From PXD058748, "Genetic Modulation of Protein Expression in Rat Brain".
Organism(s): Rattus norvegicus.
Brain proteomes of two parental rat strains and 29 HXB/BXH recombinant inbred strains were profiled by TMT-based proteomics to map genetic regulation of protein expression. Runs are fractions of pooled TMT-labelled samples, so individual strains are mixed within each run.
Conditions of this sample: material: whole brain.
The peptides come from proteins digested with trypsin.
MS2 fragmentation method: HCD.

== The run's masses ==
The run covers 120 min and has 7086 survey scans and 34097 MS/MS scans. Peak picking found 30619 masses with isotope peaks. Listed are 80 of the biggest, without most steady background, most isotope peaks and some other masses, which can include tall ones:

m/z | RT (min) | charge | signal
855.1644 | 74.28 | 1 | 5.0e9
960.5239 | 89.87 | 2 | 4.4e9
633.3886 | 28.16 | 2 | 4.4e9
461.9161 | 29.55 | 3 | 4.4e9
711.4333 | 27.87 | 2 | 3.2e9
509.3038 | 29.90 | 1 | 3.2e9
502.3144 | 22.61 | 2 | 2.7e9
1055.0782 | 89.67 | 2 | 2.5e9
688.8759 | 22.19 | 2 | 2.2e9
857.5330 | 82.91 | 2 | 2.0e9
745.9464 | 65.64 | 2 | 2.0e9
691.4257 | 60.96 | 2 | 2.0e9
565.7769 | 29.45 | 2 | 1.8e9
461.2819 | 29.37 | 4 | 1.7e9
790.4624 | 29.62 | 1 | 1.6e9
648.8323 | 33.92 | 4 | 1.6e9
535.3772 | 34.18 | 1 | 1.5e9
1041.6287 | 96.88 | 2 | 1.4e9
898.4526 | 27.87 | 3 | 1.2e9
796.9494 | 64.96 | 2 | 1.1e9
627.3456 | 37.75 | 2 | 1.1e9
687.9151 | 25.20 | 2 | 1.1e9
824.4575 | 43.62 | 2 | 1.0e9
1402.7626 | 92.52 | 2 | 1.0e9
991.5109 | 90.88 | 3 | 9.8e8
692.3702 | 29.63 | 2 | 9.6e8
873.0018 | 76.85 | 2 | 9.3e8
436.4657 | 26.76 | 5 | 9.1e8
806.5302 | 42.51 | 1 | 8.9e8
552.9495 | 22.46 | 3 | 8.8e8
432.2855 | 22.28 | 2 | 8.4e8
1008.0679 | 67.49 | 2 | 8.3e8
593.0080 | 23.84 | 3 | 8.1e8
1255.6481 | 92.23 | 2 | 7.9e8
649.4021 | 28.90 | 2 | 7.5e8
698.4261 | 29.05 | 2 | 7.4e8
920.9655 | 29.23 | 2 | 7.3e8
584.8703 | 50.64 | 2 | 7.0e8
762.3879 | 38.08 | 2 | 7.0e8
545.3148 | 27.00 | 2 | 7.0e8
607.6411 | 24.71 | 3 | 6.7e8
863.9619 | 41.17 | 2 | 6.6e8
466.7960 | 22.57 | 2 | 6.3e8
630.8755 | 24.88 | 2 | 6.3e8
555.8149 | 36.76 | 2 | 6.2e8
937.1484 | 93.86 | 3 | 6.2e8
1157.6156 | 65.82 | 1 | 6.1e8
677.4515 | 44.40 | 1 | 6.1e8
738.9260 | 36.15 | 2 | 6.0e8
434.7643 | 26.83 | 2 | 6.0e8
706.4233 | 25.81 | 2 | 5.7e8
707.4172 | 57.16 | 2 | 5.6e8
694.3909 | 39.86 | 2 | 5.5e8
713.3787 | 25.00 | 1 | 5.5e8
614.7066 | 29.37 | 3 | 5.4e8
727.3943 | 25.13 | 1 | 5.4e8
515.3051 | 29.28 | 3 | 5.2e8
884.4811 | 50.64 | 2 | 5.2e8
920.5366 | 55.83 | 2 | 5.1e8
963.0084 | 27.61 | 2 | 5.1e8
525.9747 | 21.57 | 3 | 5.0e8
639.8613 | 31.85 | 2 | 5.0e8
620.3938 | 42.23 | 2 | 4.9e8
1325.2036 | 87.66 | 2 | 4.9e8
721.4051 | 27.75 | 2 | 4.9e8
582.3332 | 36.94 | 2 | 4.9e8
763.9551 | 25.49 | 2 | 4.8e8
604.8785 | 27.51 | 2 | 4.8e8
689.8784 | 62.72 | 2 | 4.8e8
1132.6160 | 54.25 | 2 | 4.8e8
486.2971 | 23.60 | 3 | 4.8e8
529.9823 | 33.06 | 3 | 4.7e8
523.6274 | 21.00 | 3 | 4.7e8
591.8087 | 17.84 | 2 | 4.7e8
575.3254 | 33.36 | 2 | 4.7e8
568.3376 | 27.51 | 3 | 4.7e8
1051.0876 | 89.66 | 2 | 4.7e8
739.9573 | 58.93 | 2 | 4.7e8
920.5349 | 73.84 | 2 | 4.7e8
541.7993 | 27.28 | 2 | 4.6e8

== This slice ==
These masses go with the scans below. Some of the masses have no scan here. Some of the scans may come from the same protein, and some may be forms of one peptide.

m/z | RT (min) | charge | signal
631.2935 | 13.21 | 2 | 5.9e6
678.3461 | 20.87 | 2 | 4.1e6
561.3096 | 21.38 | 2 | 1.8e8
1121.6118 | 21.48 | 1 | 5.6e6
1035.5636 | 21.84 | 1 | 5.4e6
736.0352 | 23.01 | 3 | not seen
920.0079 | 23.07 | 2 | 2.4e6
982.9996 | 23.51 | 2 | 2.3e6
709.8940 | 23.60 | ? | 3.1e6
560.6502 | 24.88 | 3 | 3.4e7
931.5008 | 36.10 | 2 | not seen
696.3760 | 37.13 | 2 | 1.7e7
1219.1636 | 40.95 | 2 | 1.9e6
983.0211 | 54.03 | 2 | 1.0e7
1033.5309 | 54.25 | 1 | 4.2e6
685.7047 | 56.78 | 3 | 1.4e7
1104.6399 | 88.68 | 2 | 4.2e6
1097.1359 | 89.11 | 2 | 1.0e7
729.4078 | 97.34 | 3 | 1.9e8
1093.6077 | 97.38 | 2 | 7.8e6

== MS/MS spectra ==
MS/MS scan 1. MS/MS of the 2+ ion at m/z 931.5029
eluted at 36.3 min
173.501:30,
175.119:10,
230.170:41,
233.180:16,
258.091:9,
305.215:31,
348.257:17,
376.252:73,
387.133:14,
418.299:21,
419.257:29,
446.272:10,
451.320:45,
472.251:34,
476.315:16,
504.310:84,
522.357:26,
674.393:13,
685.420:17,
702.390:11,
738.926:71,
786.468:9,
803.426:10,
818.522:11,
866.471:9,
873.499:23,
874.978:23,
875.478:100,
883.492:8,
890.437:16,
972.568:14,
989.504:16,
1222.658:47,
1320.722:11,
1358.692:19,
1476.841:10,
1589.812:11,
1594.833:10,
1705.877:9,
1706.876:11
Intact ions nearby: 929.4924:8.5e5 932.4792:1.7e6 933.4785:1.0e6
Candidates:
1. (tmtpro)-AQPC(cam)EVSTYAK(tmtpro), 99%
Source protein: Diacylglycerol kinase alpha (Dgka, P51556)
Fragment assignments: {"504.310": "b2", "376.252": "b1", "451.320": "y1", "305.215": "whole tag", "522.357": "y2", "873.499": "y5", "1358.692": "y9", "685.420": "y3", "348.257": "a1", "890.437": "b5", "476.315": "a2", "989.504": "b6", "387.133": "int. PC(cam)E", "972.568": "y6", "786.468": "y4"}

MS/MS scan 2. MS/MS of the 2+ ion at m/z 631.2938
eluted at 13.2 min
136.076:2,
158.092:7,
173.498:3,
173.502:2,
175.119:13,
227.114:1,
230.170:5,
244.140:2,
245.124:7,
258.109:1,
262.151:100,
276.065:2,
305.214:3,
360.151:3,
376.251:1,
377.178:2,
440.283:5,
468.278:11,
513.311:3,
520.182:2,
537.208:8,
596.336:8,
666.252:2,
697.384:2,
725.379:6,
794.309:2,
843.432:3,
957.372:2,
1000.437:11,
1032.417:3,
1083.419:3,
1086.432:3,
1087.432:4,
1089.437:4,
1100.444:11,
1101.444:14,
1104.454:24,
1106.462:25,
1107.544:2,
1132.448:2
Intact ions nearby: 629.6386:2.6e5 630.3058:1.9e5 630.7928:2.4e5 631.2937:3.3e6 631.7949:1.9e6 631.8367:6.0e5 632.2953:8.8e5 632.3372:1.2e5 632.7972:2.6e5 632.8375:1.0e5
Candidates:
1. (tmtpro)-YQEC(cam)DSR, 99%
Source protein: Glutamate receptor ionotropic, NMDA 1 (Grin1, P35439)
Fragment assignments: {"262.151": "y2", "175.119": "y1", "468.278": "b1", "1000.437": "b5", "537.208": "y4", "596.336": "b2", "158.092": "y1-NH3", "245.124": "y2-NH3", "725.379": "b3", "440.283": "a1", "305.214": "whole tag", "360.151": "y3-NH3", "276.065": "int. C(cam)D", "244.140": "y2-H2O", "666.252": "y5", "520.182": "y4-NH3", "794.309": "y6", "377.178": "y3", "136.076": "immonium Y", "697.384": "a3", "258.109": "int. QE"}

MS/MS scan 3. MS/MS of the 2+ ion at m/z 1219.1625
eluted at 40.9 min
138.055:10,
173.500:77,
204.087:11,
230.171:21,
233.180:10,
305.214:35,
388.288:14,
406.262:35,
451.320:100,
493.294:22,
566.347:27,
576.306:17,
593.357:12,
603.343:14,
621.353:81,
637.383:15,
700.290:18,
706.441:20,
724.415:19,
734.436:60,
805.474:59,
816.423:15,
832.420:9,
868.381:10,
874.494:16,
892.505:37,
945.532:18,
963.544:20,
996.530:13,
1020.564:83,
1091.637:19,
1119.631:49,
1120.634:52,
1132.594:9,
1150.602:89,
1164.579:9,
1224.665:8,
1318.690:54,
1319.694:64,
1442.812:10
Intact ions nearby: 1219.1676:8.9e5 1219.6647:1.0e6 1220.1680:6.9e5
Candidates:
1. (tmtpro)-TSQIASAGVPAPGGSQSADK(tmtpro), 99%
Source protein: RCG54369 (Tmem145, A6J953)
Fragment assignments: {"451.320": "y1", "1150.602": "y9", "1020.564": "b8", "621.353": "b3", "1319.694": "y11 13C", "734.436": "b4", "805.474": "b5", "1318.690": "y11", "1120.634": "b9 13C", "1119.631": "b9", "892.505": "b6", "406.262": "b1", "305.214": "whole tag", "566.347": "y2", "493.294": "b2", "963.544": "b7", "706.441": "a4", "724.415": "y4", "1091.637": "a9", "945.532": "b7-H2O", "874.494": "b6-H2O", "637.383": "y3", "603.343": "b3-H2O", "996.530": "y7", "593.357": "a3", "1132.594": "y9-H2O"}

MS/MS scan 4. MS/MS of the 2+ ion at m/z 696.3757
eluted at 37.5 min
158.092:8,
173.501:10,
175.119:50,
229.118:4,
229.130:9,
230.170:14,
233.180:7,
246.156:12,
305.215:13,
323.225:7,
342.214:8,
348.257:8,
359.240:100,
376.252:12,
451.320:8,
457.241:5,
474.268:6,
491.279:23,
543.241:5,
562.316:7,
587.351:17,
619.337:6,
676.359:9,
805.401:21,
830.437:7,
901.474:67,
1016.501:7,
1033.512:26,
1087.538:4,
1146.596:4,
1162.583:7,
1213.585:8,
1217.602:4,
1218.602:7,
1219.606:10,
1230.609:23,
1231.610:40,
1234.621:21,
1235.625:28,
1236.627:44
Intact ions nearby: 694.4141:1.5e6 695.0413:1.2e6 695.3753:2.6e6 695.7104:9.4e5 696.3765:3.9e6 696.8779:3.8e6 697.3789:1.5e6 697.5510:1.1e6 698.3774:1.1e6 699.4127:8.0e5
Candidates:
1. (tmtpro)-ADAGGELDLAR, 99%
Source protein: Acyl-coenzyme A thioesterase 2, mitochondrial (Acot2, O55171)
Fragment assignments: {"359.240": "y3", "901.474": "y9", "175.119": "y1", "1033.512": "b8", "491.279": "b2", "805.401": "b6", "587.351": "y5", "305.215": "whole tag", "376.252": "b1", "246.156": "y2", "676.359": "b5", "229.130": "y2-NH3", "348.257": "a1", "342.214": "y3-NH3", "158.092": "y1-NH3", "562.316": "b3", "830.437": "y8", "1016.501": "y10", "474.268": "y4", "619.337": "b4", "457.241": "y4-NH3", "1146.596": "b9", "229.118": "int. LD"}

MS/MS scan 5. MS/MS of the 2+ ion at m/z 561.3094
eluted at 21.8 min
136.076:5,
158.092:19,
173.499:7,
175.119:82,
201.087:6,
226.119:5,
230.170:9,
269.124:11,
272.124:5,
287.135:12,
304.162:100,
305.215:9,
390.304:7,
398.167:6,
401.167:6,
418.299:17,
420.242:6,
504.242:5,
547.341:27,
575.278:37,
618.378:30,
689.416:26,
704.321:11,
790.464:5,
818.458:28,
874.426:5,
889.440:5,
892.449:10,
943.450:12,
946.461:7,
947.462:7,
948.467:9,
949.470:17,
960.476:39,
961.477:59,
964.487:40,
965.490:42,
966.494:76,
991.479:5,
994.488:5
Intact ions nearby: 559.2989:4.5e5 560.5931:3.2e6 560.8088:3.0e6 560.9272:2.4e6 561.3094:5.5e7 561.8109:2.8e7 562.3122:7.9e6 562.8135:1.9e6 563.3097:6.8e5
Candidates:
1. (tmtpro)-LEAAEER, 98%
Source protein: Calnexin (Canx, P35565) (or a close relative)
Fragment assignments: {"304.162": "y2", "175.119": "y1", "575.278": "y5", "618.378": "b3", "818.458": "b5", "547.341": "b2", "689.416": "b4", "158.092": "y1-NH3", "418.299": "b1", "287.135": "y2-NH3", "704.321": "y6", "305.215": "whole tag", "390.304": "a1", "201.087": "int. EA", "401.167": "int. EAAE", "790.464": "a5", "272.124": "int. EAA", "504.242": "y4"}

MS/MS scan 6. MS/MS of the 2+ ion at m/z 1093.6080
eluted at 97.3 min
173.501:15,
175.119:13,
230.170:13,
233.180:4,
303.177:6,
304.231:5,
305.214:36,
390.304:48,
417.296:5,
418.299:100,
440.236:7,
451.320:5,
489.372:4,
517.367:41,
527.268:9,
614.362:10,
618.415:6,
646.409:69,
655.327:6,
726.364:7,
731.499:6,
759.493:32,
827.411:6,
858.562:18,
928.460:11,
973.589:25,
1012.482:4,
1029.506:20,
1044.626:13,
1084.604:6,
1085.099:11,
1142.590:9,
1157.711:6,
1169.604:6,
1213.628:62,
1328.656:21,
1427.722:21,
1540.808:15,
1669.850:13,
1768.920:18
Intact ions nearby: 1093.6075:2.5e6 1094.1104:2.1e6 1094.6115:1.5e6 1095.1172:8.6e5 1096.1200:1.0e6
Candidates:
1. (tmtpro)-IVEIVDAITTTAQSHQR, 99%
Source protein: ATP-dependent 6-phosphofructokinase (Pfkm, A0A0G2KBC7)
Fragment assignments: {"418.299": "b1", "646.409": "b3", "1213.628": "y11", "390.304": "a1", "517.367": "b2", "305.214": "whole tag", "759.493": "b4", "973.589": "b6", "1328.656": "y12", "1427.722": "y13", "1029.506": "y9", "858.562": "b5", "1768.920": "y16", "1540.808": "y14", "175.119": "y1", "1044.626": "b7", "1669.850": "y15", "1085.099": "parent-NH3++", "928.460": "y8", "527.268": "y4", "1142.590": "y10", "440.236": "y3", "726.364": "y6", "303.177": "y2", "655.327": "y5", "1084.604": "parent-H2O++", "1157.711": "b8", "827.411": "y7", "731.499": "a4", "618.415": "a3", "489.372": "a2", "1012.482": "y9-NH3"}

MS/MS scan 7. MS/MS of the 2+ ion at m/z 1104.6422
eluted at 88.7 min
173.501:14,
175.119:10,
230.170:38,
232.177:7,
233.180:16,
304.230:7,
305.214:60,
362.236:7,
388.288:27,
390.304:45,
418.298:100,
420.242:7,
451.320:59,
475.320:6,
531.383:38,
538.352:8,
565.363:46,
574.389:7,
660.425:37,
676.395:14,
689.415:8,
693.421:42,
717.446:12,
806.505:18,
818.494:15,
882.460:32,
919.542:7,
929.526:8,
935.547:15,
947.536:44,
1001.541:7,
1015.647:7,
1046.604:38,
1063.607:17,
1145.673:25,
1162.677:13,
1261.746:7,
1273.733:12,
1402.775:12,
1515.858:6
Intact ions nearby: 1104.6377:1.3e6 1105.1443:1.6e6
Candidates:
1. (tmtpro)-IIEGTEVVQEIQNK(tmtpro), 99%
Source protein: Phosphoinositide 3-kinase regulatory subunit 4 (Pik3r4, P0C0R5)
Fragment assignments: {"418.298": "b1", "305.214": "whole tag", "451.320": "y1", "565.363": "y2", "390.304": "a1", "947.536": "b6", "693.421": "y3", "531.383": "b2", "1046.604": "b7", "660.425": "b3", "1145.673": "b8", "806.505": "y4", "1063.607": "y6", "935.547": "y5", "818.494": "b5", "676.395": "y3-NH3", "1162.677": "y7", "717.446": "b4", "1402.775": "b10", "1273.733": "b9", "929.526": "b6-H2O", "919.542": "a6", "1261.746": "y8", "1515.858": "b11"}

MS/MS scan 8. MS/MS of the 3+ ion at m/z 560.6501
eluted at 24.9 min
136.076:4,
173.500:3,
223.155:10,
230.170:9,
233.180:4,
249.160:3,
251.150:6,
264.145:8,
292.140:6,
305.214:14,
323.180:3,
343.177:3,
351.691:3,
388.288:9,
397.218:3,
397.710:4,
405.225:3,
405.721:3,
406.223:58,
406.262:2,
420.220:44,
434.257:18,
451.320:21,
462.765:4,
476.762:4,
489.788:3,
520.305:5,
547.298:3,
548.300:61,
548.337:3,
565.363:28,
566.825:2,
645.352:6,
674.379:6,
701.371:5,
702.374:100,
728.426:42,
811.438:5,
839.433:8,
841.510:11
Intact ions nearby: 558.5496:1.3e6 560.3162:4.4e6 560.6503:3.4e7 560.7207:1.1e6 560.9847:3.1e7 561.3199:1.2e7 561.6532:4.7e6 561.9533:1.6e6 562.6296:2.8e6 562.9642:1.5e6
Candidates:
1. (tmtpro)-ENPGHIYNK(tmtpro), 99%
Source protein: TMEM9 domain family, member B (Tmem9b, D3ZW49)
Fragment assignments: {"702.374": "b4", "548.300": "b2", "420.220": "b5++", "728.426": "y3", "565.363": "y2", "451.320": "y1", "434.257": "b1", "305.214": "whole tag", "841.510": "y4", "223.155": "int. HI-CO", "839.433": "b5", "251.150": "int. HI", "645.352": "b3", "674.379": "a4", "292.140": "int. PGH", "811.438": "a5", "520.305": "a2", "476.762": "b6++", "136.076": "immonium Y", "405.225": "int. PGHI", "548.337": "y2-NH3", "489.788": "y5++", "566.825": "y7++", "406.262": "a1"}

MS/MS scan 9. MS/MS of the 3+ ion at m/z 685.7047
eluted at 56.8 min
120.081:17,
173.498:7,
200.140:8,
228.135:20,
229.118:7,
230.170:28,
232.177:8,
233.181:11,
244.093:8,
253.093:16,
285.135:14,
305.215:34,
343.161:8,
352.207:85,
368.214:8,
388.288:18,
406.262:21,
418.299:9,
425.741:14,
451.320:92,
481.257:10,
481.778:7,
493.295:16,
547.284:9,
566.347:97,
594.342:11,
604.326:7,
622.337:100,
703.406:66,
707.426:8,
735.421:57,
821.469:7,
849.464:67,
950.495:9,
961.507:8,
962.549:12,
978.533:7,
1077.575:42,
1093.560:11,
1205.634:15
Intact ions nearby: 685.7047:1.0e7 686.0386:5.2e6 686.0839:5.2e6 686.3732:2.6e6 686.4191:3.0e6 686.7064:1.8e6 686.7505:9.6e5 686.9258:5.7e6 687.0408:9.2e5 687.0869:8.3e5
Candidates:
1. (tmtpro)-TSELNLDQFHDK(tmtpro), 99%
Source protein: Calnexin (Canx, P35565)
Fragment assignments: {"622.337": "b3", "566.347": "y2", "451.320": "y1", "352.207": "y3++", "849.464": "b5", "703.406": "y3", "735.421": "b4", "1077.575": "b7", "305.215": "whole tag", "406.262": "b1", "228.135": "int. LN", "120.081": "immonium F", "253.093": "int. HD", "493.295": "b2", "1205.634": "b8", "285.135": "int. FH", "425.741": "y4++", "962.549": "b6", "1093.560": "y6", "594.342": "a3", "481.257": "y5-NH3++", "547.284": "y6++", "707.426": "a4", "244.093": "int. DQ", "200.140": "int. LN-CO", "961.507": "y5-NH3", "343.161": "int. NLD", "604.326": "b3-H2O", "978.533": "y5", "821.469": "a5", "229.118": "int. LD"}

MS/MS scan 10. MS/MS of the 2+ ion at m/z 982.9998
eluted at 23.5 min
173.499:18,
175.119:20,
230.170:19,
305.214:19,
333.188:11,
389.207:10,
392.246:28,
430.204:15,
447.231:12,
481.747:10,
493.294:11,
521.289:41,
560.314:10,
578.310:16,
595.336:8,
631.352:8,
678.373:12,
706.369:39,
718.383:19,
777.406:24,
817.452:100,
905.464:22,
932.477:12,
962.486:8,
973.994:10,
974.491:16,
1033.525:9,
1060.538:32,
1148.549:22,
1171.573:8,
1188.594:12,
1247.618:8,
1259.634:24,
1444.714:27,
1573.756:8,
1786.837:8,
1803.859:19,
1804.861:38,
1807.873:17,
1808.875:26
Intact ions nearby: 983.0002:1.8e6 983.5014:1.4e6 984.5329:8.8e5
Candidates:
1. (tmtpro)-SEGQAQGADVSAINGTR, 99%
Source protein: Coiled-coil domain-containing protein 141 (Ccdc141, D3ZEY0)
Fragment assignments: {"817.452": "y8", "521.289": "b2", "706.369": "b4", "1060.538": "y11", "392.246": "b1", "1444.714": "y15", "777.406": "b5", "1259.634": "y13", "1148.549": "b9", "905.464": "b6", "175.119": "y1", "305.214": "whole tag", "718.383": "y7", "974.491": "parent-NH3++", "578.310": "b3", "430.204": "y4-NH3", "678.373": "a4", "447.231": "y4", "932.477": "y9", "1188.594": "y12", "493.294": "a2", "333.188": "y3", "560.314": "y5", "973.994": "parent-H2O++", "1033.525": "b8", "1573.756": "y16", "1171.573": "y12-NH3", "962.486": "b7", "631.352": "y6", "1247.618": "b10"}

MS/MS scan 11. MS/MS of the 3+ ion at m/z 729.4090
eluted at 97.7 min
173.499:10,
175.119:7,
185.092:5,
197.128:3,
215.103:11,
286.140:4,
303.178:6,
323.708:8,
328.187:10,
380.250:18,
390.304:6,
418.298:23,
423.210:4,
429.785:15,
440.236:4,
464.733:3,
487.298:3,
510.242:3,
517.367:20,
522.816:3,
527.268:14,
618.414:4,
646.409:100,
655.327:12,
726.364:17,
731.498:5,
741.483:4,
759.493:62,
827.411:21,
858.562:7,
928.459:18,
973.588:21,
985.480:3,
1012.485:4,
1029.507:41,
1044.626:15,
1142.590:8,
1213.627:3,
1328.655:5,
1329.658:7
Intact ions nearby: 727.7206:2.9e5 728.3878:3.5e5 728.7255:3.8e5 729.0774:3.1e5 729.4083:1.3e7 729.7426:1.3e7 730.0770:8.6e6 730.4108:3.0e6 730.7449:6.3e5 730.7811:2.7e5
The same neutral mass as scan 6, at another charge and at about the same time. Shared peaks include scan 6's y5, y6, y7, y8, y9, y10, y11 and y12.
Candidates:
1. (tmtpro)-IVEIVDAITTTAQSHQR, 99%
Source protein: ATP-dependent 6-phosphofructokinase (Pfkm, A0A0G2KBC7)
Fragment assignments: {"646.409": "b3", "759.493": "b4", "1029.507": "y9", "418.298": "b1", "827.411": "y7", "973.588": "b6", "517.367": "b2", "928.459": "y8", "726.364": "y6", "1044.626": "b7", "527.268": "y4", "655.327": "y5", "215.103": "int. VD", "328.187": "int. IVD", "1142.590": "y10", "175.119": "y1", "1329.658": "y12 13C", "858.562": "b5", "303.178": "y2", "390.304": "a1", "1328.655": "y12", "731.498": "a4", "286.140": "int. VDA", "1012.485": "y9-NH3", "618.414": "a3", "423.210": "y3-NH3", "440.236": "y3", "741.483": "b4-H2O", "510.242": "y4-NH3", "1213.627": "y11", "464.733": "y8++"}

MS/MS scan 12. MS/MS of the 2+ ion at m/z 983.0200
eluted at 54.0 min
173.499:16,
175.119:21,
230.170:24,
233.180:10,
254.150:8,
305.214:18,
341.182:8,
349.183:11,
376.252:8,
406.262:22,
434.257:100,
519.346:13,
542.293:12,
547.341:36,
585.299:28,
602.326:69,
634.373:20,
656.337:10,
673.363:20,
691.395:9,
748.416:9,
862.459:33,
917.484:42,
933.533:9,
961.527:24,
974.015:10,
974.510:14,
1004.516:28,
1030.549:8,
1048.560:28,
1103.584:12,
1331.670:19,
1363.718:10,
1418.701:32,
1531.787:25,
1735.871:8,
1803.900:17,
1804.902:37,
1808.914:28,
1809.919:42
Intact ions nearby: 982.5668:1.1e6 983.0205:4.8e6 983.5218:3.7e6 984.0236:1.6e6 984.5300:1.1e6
Candidates:
1. (tmtpro)-EISGGNVSPFAPGVSSR, 99%
Source protein: HEAT repeat containing 5B (Heatr5b, A0ABK0LGW6)
Fragment assignments: {"434.257": "b1", "602.326": "y6", "917.484": "y9", "547.341": "b2", "862.459": "b6", "1418.701": "y15", "1048.560": "b8", "1004.516": "y10", "585.299": "y6-NH3", "1531.787": "y16", "961.527": "b7", "406.262": "a1", "175.119": "y1", "673.363": "y7", "634.373": "b3", "1331.670": "y14", "305.214": "whole tag", "974.510": "parent-NH3++", "519.346": "a2", "1103.584": "y11", "349.183": "y3", "656.337": "y7-NH3", "1363.718": "b11", "974.015": "parent-H2O++", "748.416": "b5", "691.395": "b4", "933.533": "a7", "254.150": "int. PGV", "341.182": "int. PGVS", "1030.549": "b8-H2O"}

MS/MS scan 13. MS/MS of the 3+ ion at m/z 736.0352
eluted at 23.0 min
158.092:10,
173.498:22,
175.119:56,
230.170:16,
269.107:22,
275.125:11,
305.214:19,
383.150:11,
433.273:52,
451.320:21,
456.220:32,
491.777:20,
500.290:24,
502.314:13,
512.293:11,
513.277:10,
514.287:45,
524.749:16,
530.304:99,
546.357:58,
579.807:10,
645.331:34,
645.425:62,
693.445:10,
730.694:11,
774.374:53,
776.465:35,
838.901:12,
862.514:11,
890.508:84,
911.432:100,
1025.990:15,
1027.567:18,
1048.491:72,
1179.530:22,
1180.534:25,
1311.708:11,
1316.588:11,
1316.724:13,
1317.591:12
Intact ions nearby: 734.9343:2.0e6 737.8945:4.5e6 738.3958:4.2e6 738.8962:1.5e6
Candidates:
1. (tmtpro)-QLVMNHMHHEDQQVR, 99%
Source protein: V-type proton ATPase subunit H (Atp6v1h, A0A8I5ZWI2)
Fragment assignments: {"911.432": "y7", "530.304": "y4", "890.508": "b5", "1048.491": "y8", "645.425": "b3", "546.357": "b2", "175.119": "y1", "774.374": "y6", "433.273": "b1", "514.287": "b6++", "776.465": "b4", "645.331": "y5", "456.220": "y7++", "1180.534": "y9 13C", "1179.530": "y9", "269.107": "int. HM", "305.214": "whole tag", "1027.567": "b6", "524.749": "y8++", "838.901": "b11++", "1317.591": "y10 13C", "1316.588": "y10", "512.293": "y4-H2O", "383.150": "int. MNH", "275.125": "int. HH", "862.514": "a5", "158.092": "y1-NH3", "513.277": "y4-NH3", "579.807": "b7++"}

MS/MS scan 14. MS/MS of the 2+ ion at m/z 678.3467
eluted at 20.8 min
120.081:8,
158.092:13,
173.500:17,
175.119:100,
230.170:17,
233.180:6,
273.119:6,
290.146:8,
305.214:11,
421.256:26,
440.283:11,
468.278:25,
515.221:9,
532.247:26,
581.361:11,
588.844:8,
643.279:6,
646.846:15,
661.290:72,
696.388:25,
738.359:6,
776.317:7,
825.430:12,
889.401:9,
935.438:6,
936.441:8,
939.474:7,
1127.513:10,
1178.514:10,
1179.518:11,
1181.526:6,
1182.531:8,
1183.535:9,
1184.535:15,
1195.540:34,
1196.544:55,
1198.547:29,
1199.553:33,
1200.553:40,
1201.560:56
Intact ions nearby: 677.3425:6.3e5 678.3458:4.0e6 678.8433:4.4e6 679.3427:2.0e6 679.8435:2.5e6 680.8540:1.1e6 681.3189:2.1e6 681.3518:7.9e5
Candidates:
1. (tmtpro)-GQENSDFVR, 90%
Source protein: Fibulin-1 (Fbln1, D3ZQ25)
Fragment assignments: {"175.119": "y1", "421.256": "y3", "158.092": "y1-NH3", "305.214": "whole tag", "120.081": "immonium F", "935.438": "b6"}

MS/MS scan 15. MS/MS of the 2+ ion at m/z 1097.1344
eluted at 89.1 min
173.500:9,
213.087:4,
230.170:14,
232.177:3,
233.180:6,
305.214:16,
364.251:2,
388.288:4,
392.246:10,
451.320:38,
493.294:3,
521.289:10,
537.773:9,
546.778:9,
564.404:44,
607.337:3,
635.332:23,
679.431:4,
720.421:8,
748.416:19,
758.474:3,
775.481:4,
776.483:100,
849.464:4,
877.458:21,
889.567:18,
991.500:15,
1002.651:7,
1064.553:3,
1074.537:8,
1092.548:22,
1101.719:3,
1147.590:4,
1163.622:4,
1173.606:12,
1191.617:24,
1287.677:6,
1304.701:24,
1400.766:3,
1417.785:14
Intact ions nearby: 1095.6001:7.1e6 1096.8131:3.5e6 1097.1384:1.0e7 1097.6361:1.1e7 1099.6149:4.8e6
Candidates:
1. (tmtpro)-SENLENTVIIPDIK(tmtpro), 99%
Source protein: RCR-type E3 ubiquitin transferase (Mycbp2, A0A8I6A2N3)
Fragment assignments: {"776.483": "y4", "564.404": "y2", "451.320": "y1", "1304.701": "b9", "1191.617": "b8", "635.332": "b3", "1092.548": "b7", "877.458": "b5", "748.416": "b4", "889.567": "y5", "305.214": "whole tag", "991.500": "b6", "1417.785": "b10", "1173.606": "b8-H2O", "521.289": "b2", "392.246": "b1", "1074.537": "b7-H2O", "720.421": "a4", "1002.651": "y6", "1287.677": "b9-NH3", "679.431": "y3", "1163.622": "a8", "849.464": "a5", "213.087": "int. PD", "1064.553": "a7", "607.337": "a3", "493.294": "a2", "1101.719": "y7", "758.474": "y4-H2O", "1400.766": "b10-NH3", "364.251": "a1"}

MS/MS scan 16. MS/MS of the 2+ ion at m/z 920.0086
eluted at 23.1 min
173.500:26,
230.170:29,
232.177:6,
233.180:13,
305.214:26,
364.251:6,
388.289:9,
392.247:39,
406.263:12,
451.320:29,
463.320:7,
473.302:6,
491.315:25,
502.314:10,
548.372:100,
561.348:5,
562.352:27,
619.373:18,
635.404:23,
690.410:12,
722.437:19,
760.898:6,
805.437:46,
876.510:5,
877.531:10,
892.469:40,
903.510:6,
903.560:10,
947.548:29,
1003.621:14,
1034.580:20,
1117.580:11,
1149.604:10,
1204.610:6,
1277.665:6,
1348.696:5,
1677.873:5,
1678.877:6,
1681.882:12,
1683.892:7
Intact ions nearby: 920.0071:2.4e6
Candidates:
1. (tmtpro)-SVAGADSPQSSPK(tmtpro), 99%
Source protein: Isoleucine--tRNA ligase, mitochondrial (Iars2, A0A0G2K261)
Fragment assignments: {"548.372": "y2", "805.437": "b6", "892.469": "b7", "392.247": "b1", "451.320": "y1", "947.548": "y6", "562.352": "b3", "305.214": "whole tag", "491.315": "b2", "635.404": "y3", "1034.580": "y7", "722.437": "y4", "619.373": "b4", "690.410": "b5", "1117.580": "b9", "1149.604": "y8", "463.320": "a2", "473.302": "b2-H2O", "1204.610": "b10", "364.251": "a1", "1277.665": "y10", "1348.696": "y11"}

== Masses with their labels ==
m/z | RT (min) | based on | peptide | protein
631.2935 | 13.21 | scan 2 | (tmtpro)-YQEC(cam)DSR | Grin1
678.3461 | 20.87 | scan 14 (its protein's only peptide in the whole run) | (tmtpro)-GQENSDFVR | Fbln1 (rests on one peptide)
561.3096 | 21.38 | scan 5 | (tmtpro)-LEAAEER | Canx (or a close relative)
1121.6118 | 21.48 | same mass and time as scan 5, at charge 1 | (tmtpro)-LEAAEER | Canx (or a close relative)
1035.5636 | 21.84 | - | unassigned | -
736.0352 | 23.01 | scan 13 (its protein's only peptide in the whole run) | (tmtpro)-QLVMNHMHHEDQQVR | Atp6v1h (rests on one peptide)
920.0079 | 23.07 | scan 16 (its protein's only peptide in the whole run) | (tmtpro)-SVAGADSPQSSPK(tmtpro) | Iars2 (rests on one peptide)
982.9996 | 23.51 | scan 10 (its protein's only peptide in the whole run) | (tmtpro)-SEGQAQGADVSAINGTR | Ccdc141 (rests on one peptide)
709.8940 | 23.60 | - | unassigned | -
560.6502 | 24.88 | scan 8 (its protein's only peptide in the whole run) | (tmtpro)-ENPGHIYNK(tmtpro) | Tmem9b (rests on one peptide)
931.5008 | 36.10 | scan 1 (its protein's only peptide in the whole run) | (tmtpro)-AQPC(cam)EVSTYAK(tmtpro) | Dgka (rests on one peptide)
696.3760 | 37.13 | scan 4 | (tmtpro)-ADAGGELDLAR | Acot2
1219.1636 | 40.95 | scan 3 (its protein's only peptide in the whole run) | (tmtpro)-TSQIASAGVPAPGGSQSADK(tmtpro) | Tmem145 (rests on one peptide)
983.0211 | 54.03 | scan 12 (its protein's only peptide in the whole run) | (tmtpro)-EISGGNVSPFAPGVSSR | Heatr5b (rests on one peptide)
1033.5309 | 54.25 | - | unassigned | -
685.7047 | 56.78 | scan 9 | (tmtpro)-TSELNLDQFHDK(tmtpro) | Canx
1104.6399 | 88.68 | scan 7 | (tmtpro)-IIEGTEVVQEIQNK(tmtpro) | Pik3r4
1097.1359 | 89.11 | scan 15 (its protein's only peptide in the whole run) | (tmtpro)-SENLENTVIIPDIK(tmtpro) | Mycbp2 (rests on one peptide)
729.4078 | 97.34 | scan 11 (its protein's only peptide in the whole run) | (tmtpro)-IVEIVDAITTTAQSHQR | Pfkm (rests on one peptide)
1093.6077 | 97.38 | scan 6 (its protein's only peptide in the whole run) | (tmtpro)-IVEIVDAITTTAQSHQR | Pfkm (rests on one peptide)

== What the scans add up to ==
- Scans 5 and 9: 2 peptides of Calnexin (Canx, P35565). These scans cover residues 172-183 and 475-481 of its 591 residues. 1 of the peptides could also come from a close relative.